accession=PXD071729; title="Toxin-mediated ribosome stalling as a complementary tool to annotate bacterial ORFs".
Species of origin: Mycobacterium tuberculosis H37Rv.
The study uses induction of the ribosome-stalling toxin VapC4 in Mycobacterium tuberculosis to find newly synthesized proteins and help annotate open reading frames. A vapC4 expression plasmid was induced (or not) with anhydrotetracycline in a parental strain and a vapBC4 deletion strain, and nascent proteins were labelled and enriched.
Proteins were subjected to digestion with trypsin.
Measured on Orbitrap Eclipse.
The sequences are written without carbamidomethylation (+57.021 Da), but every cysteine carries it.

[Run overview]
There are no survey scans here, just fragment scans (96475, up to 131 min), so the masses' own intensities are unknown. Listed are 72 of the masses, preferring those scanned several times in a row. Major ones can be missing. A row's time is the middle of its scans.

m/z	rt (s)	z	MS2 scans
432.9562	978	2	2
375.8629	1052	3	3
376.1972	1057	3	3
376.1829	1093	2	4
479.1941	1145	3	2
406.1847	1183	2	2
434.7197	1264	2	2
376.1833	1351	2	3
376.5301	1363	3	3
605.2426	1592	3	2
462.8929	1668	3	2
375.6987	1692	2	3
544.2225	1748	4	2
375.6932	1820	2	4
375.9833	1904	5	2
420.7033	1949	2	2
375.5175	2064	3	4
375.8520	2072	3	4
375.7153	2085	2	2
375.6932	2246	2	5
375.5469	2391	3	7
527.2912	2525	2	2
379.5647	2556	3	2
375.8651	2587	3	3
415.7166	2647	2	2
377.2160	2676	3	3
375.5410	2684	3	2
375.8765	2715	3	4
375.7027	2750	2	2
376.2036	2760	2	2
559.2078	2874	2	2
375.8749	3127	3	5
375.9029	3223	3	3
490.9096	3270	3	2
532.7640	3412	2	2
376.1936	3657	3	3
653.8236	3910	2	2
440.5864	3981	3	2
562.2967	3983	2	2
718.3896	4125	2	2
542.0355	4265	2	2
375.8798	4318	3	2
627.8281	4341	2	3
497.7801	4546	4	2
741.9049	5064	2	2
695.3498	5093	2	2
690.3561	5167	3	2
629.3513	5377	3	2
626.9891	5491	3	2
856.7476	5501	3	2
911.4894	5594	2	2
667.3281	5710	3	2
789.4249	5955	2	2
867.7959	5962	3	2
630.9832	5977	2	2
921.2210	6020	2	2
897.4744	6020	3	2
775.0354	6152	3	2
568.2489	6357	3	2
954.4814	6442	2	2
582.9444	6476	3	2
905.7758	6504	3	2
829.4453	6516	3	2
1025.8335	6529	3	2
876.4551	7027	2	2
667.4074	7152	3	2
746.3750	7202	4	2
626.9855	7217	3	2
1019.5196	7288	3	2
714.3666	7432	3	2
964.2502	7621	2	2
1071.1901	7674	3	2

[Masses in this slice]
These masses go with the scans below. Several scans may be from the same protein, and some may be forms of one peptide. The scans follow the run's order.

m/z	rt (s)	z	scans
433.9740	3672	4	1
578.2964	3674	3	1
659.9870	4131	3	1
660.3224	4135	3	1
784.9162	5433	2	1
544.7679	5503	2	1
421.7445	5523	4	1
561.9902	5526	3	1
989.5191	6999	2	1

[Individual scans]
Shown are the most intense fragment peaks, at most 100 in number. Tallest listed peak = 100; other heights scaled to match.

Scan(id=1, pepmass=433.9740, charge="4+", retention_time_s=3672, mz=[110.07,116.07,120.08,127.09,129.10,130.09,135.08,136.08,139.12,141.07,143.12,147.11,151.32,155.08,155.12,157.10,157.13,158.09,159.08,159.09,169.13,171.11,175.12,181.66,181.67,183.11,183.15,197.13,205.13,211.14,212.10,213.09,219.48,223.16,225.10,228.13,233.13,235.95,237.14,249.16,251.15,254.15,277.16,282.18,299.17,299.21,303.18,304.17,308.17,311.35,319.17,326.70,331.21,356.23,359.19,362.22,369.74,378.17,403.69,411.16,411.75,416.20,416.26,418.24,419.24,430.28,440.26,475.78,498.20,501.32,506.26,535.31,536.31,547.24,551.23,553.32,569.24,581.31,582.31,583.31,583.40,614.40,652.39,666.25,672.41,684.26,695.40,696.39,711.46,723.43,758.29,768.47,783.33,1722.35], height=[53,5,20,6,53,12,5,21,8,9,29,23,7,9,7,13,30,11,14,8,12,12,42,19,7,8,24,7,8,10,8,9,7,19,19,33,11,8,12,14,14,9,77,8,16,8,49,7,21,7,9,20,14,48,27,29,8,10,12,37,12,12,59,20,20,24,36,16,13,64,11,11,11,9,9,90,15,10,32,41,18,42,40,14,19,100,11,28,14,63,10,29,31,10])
Top candidate: DASHGTDVAGVAVHIGAR
ID confidence: confident
From: Bifunctional lipase/adenylate cyclase LipJ (lipJ, O07732)
Assigned peaks: 175.12 = y1, 303.18 = y3, 416.26 = y4, 553.32 = y5, 277.16 = y5²⁺, 652.39 = y6, 326.70 = y6²⁺, 723.43 = y7, 362.22 = y7²⁺, 411.75 = y8²⁺, 440.26 = y9²⁺, 475.78 = y10²⁺, 411.16 = b4, 569.24 = b6, 684.26 = b7, 783.33 = b8, 158.09 = y1-NH3, 551.23 = b6-H2O, 666.25 = b7-H2O, 159.08 = a2, 143.12 = int(VA-CO), 171.11 = int(VA), 223.16 = int(HI-CO), 225.10 = int(SH), 228.13 = int(VAG), 237.14 = int(VH), 251.15 = int(HI), 299.17 = int(AGVA), 308.17 = int(AVH), 110.07 = immonium H
Likely also present: VGPLAVGVR/2 at m/z 434.27, with 157.10 = b2, 254.15 = b3, 331.21 = y3, 430.28 = y4, 501.32 = y5, 614.40 = y6, 711.46 = y7, 768.47 = y8

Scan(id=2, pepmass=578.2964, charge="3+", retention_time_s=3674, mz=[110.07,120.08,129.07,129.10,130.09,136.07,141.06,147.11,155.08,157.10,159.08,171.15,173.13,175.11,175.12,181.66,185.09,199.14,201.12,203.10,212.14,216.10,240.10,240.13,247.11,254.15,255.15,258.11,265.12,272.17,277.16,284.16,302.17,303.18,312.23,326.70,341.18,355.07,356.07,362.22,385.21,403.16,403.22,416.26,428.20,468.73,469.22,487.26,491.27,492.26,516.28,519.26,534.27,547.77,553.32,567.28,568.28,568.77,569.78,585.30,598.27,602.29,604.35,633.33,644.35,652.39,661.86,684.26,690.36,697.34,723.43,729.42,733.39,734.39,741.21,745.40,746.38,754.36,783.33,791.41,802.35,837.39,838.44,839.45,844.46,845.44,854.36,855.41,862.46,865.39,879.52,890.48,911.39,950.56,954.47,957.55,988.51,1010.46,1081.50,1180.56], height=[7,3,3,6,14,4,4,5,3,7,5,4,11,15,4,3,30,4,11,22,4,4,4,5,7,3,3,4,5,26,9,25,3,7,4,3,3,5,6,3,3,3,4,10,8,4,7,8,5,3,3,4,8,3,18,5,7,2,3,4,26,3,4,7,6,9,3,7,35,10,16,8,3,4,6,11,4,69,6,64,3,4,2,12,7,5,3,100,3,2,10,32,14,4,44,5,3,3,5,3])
The same neutral mass as scan 1, in a different charge state and at about the same time. The peaks in common include scan 1's y3, y4, y5, y5²⁺, y6, y6²⁺, y7 and y7²⁺.
Top candidate: DASHGTDVAGVAVHIGAR
ID confidence: confident
From: Bifunctional lipase/adenylate cyclase LipJ (lipJ, O07732)
Assigned peaks: 175.12 = y1, 303.18 = y3, 416.26 = y4, 553.32 = y5, 277.16 = y5²⁺, 652.39 = y6, 326.70 = y6²⁺, 723.43 = y7, 362.22 = y7²⁺, 879.52 = y9, 950.56 = y10, 661.86 = y14²⁺, 487.26 = y15³⁺, 684.26 = b7, 783.33 = b8, 854.36 = b9, 911.39 = b10, 1010.46 = b11, 1081.50 = b12, 1180.56 = b13, 159.08 = a2, 110.07 = immonium H
Likely also present: VVIVTGAGGGIGR/2 at m/z 578.35, with 199.14 = b2, 312.23 = b3, 644.35 = y8, 745.40 = y9, 844.46 = y10, 957.55 = y11

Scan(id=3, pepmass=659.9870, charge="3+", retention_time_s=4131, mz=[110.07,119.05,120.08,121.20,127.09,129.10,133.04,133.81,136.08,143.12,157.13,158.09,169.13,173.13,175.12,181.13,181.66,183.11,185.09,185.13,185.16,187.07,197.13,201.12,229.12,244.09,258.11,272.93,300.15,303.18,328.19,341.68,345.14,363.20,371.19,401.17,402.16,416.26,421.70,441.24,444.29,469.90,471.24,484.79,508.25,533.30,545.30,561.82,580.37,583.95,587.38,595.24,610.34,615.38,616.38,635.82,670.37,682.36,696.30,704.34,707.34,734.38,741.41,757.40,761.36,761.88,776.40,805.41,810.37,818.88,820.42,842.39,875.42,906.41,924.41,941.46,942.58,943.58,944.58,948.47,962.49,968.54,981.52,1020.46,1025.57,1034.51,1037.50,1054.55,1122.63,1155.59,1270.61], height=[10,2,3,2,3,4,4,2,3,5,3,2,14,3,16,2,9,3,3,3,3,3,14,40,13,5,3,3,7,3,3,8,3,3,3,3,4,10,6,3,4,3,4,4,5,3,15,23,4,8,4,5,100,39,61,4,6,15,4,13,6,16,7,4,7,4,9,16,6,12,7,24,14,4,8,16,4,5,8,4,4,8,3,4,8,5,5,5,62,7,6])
Top candidate: DLLDNHDTIVCHEIQR
ID confidence: confident
From: Bifunctional lipase/adenylate cyclase LipJ (lipJ, O07732)
Assigned peaks: 175.12 = y1, 303.18 = y2, 416.26 = y3, 545.30 = y4, 682.36 = y5, 341.68 = y5²⁺, 842.39 = y6, 421.70 = y6²⁺, 941.46 = y7, 471.24 = y7²⁺, 1054.55 = y8, 1155.59 = y9, 1270.61 = y10, 635.82 = y10²⁺, 704.34 = y11²⁺, 761.36 = y12²⁺, 818.88 = y13²⁺, 875.42 = y14²⁺, 583.95 = y14³⁺, 229.12 = b2, 924.41 = b8, 1037.50 = b9, 158.09 = y1-NH3, 810.37 = y13-NH3²⁺, 1020.46 = b9-NH3, 201.12 = a2, 371.19 = int(EIQ), 508.25 = int(HEIQ), 110.07 = immonium H, 133.04 = immonium C(cam)
Likely also present: ADVDVLAMQETK/2 at m/z 660.33, with 187.07 = b2, 401.17 = b4, 707.34 = y6, 820.42 = y7, 1034.51 = y9

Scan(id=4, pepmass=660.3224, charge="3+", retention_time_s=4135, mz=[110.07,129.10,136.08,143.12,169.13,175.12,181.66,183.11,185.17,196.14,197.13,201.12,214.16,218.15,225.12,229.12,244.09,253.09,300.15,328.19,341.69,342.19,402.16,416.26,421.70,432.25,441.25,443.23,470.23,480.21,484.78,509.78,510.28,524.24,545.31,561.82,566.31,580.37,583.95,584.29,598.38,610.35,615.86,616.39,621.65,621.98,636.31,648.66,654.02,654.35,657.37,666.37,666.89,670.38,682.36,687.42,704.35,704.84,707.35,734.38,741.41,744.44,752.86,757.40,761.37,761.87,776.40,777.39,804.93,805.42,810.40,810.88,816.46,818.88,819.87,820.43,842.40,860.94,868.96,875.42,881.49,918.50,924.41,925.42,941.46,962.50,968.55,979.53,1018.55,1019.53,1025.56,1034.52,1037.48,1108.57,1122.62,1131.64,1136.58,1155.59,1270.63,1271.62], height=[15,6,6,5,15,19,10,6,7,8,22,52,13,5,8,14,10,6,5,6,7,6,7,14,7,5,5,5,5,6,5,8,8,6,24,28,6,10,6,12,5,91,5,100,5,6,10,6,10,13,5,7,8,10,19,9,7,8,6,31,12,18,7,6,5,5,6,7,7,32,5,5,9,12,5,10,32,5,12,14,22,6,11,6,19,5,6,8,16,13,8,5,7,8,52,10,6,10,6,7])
Top candidate: DLLDNHDTIVCHEIQR isolated at M+1
ID confidence: confident
From: Bifunctional lipase/adenylate cyclase LipJ (lipJ, O07732)
Assigned peaks: 175.12 = y1, 416.26 = y3, 545.31 = y4, 682.36 = y5, 341.69 = y5²⁺, 842.40 = y6, 421.70 = y6²⁺, 941.46 = y7, 1155.59 = y9, 1270.63 = y10, 704.35 = y11²⁺, 761.37 = y12²⁺, 818.88 = y13²⁺, 875.42 = y14²⁺, 583.95 = y14³⁺, 229.12 = b2, 924.41 = b8, 1037.48 = b9, 752.86 = y12-NH3²⁺, 201.12 = a2, 110.07 = immonium H, 704.84 = y11²⁺ iso1, 761.87 = y12²⁺ iso1, 1271.62 = y10 iso1

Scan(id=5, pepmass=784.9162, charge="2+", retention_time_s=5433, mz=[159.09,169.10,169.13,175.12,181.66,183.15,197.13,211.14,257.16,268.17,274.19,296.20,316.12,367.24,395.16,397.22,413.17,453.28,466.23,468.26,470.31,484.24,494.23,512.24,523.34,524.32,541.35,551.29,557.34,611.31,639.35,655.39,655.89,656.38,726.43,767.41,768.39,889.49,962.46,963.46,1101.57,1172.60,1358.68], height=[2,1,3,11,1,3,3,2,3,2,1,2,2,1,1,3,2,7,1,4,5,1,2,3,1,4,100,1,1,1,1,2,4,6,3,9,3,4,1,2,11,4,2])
Top candidate: PLWAPDYPVGAQVR
ID confidence: confident
From: Bifunctional lipase/adenylate cyclase LipJ (lipJ, O07732)
Assigned peaks: 175.12 = y1, 274.19 = y2, 726.43 = y7, 889.49 = y8, 1101.57 = y10, 551.29 = y10²⁺, 1172.60 = y11, 1358.68 = y12, 211.14 = b2, 397.22 = b3, 468.26 = b4, 257.16 = y2-NH3, 183.15 = a2, 159.09 = immonium W

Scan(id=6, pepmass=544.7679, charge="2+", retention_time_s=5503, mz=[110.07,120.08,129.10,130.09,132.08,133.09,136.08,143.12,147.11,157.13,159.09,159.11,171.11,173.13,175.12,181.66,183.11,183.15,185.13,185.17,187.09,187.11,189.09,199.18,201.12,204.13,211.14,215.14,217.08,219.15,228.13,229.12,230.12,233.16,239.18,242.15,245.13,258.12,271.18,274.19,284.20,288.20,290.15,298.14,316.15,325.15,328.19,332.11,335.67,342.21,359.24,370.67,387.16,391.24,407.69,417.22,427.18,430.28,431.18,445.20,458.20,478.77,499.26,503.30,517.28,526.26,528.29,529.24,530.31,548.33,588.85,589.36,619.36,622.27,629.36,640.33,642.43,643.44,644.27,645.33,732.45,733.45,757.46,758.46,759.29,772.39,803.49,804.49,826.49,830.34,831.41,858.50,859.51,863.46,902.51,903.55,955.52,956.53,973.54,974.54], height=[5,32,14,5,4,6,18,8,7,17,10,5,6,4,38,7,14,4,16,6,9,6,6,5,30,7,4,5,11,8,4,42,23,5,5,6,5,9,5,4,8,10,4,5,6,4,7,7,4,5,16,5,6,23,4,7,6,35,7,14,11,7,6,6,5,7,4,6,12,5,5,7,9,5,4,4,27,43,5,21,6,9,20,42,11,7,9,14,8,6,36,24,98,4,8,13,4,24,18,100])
Top candidate: AWWDLAGNR
ID confidence: fairly confident
From: Bifunctional lipase/adenylate cyclase LipJ (lipJ, O07732)
Assigned peaks: 175.12 = y1, 417.22 = y4, 530.31 = y5, 645.33 = y6, 831.41 = y7, 258.12 = b2, 159.09 = immonium W
Likely also present: IDTDVLAALR/2 at m/z 543.81, with 229.12 = b2, 288.20 = y2, 359.24 = y3, 430.28 = y4, 445.20 = b4, 642.43 = y6, 757.46 = y7, 858.50 = y8, 973.54 = y9

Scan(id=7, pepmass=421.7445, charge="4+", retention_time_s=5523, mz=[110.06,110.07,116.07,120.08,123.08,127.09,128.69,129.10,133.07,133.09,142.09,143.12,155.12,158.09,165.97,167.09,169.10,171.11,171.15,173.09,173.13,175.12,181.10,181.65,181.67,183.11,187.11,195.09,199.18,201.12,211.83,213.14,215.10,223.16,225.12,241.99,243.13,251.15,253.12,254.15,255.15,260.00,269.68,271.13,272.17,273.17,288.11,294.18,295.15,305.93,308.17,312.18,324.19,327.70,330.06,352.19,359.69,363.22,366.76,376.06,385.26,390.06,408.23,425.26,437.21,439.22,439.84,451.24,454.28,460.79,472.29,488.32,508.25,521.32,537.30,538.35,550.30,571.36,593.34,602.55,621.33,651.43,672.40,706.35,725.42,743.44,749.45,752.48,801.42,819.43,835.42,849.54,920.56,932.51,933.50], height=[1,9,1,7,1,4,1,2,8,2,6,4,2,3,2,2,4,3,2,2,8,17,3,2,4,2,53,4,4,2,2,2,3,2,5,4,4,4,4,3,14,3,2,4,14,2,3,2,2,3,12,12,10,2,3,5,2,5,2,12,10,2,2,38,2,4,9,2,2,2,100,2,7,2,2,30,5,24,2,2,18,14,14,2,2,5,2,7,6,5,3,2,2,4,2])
Top candidate: DVLGHIEAPTLILHR
ID confidence: confident
From: Bifunctional lipase/adenylate cyclase LipJ (lipJ, O07732)
Assigned peaks: 175.12 = y1, 312.18 = y2, 425.26 = y3, 213.14 = y3²⁺, 538.35 = y4, 269.68 = y4²⁺, 651.43 = y5, 752.48 = y6, 849.54 = y7, 920.56 = y8, 460.79 = y8²⁺, 215.10 = b2, 835.42 = b8, 158.09 = y1-NH3, 295.15 = y2-NH3, 408.23 = y3-NH3, 521.32 = y4-NH3, 187.11 = a2, 308.17 = int(LGH), 437.21 = int(GHIE), 110.07 = immonium H

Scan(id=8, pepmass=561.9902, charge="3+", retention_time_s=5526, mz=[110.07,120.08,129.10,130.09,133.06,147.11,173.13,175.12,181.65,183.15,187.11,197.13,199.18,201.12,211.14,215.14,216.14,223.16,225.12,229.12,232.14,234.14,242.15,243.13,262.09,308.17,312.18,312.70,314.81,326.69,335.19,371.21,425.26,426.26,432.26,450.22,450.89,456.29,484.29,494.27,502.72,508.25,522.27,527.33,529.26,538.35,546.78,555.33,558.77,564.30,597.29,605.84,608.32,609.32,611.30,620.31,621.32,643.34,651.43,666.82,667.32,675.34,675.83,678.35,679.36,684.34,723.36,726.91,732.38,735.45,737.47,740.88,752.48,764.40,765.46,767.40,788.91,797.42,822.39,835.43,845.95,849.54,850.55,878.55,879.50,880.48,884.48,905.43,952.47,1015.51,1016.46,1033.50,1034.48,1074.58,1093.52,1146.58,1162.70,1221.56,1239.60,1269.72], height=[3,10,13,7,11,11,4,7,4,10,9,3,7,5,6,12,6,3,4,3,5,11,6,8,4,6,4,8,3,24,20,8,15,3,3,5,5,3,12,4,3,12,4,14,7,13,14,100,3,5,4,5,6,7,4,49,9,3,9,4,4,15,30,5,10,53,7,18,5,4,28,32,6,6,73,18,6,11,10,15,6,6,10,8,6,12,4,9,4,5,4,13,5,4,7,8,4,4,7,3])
The same neutral mass as scan 7, at another charge and at about the same time. The peaks in common include scan 7's b8, y1, y2, y3, y4, y5, y6 and y7.
Top candidate: DVLGHIEAPTLILHR
ID confidence: fairly confident
From: Bifunctional lipase/adenylate cyclase LipJ (lipJ, O07732)
Assigned peaks: 175.12 = y1, 312.18 = y2, 425.26 = y3, 538.35 = y4, 651.43 = y5, 752.48 = y6, 849.54 = y7, 1162.70 = y10, 522.27 = b5, 764.40 = b7, 835.43 = b8, 187.11 = a2, 494.27 = a5, 110.07 = immonium H
Likely also present: VRDLAPLLQFNRPQFDTSK/4 at m/z 562.06, with 147.11 = y1, 234.14 = y2, 335.19 = y3, 371.21 = b3, 450.22 = y4, 484.29 = b4, 555.33 = b5, 597.29 = y5, 765.46 = b7, 878.55 = b8

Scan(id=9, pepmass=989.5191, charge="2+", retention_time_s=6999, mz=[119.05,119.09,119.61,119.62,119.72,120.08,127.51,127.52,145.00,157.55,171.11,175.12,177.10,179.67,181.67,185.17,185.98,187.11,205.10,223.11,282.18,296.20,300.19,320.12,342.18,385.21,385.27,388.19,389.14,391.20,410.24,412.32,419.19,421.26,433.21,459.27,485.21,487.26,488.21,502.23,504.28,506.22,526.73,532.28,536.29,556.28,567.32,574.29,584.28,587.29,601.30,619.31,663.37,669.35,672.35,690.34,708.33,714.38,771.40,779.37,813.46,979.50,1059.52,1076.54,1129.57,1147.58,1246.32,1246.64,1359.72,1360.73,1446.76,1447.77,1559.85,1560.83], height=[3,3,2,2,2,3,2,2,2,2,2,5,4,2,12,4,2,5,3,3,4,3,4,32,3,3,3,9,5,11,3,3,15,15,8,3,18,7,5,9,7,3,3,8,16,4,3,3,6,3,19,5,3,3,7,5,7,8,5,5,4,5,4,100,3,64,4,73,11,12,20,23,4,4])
Top candidate: GFDVLSIVAPTVAGDDVFR
ID confidence: confident
From: Bifunctional lipase/adenylate cyclase LipJ (lipJ, O07732)
Assigned peaks: 175.12 = y1, 421.26 = y3, 536.29 = y4, 708.33 = y6, 779.37 = y7, 979.50 = y9, 1076.54 = y10, 1147.58 = y11, 574.29 = y11²⁺, 1246.64 = y12, 1359.72 = y13, 1446.76 = y14, 1559.85 = y15, 205.10 = b2, 320.12 = b3, 419.19 = b4, 532.28 = b5, 619.31 = b6, 1059.52 = y10-NH3, 1129.57 = y11-H2O, 601.30 = b6-H2O, 714.38 = b7-H2O, 813.46 = b8-H2O, 177.10 = a2, 391.20 = a4, 504.28 = a5, 171.11 = int(VA), 282.18 = int(VLS-H2O), 300.19 = int(VLS), 120.08 = immonium F, 1360.73 = y13 iso1, 1447.77 = y14 iso1

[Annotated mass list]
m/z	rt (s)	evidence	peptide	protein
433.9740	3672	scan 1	DASHGTDVAGVAVHIGAR	lipJ
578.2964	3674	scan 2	DASHGTDVAGVAVHIGAR	lipJ
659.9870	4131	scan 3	DLLDNHDTIVCHEIQR	lipJ
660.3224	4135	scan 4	DLLDNHDTIVCHEIQR isolated at M+1	lipJ
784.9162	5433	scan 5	PLWAPDYPVGAQVR	lipJ
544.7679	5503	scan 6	AWWDLAGNR	lipJ
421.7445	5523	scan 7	DVLGHIEAPTLILHR	lipJ
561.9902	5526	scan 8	DVLGHIEAPTLILHR	lipJ
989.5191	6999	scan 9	GFDVLSIVAPTVAGDDVFR	lipJ

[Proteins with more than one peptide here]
- Scans 1, 2, 3, 4, 5, 6, 7, 8 and 9: 6 peptides of Bifunctional lipase/adenylate cyclase LipJ (lipJ, O07732). These scans cover residues 140-153, 171-198, 219-233, 320-335 and 389-406 of its 462 residues.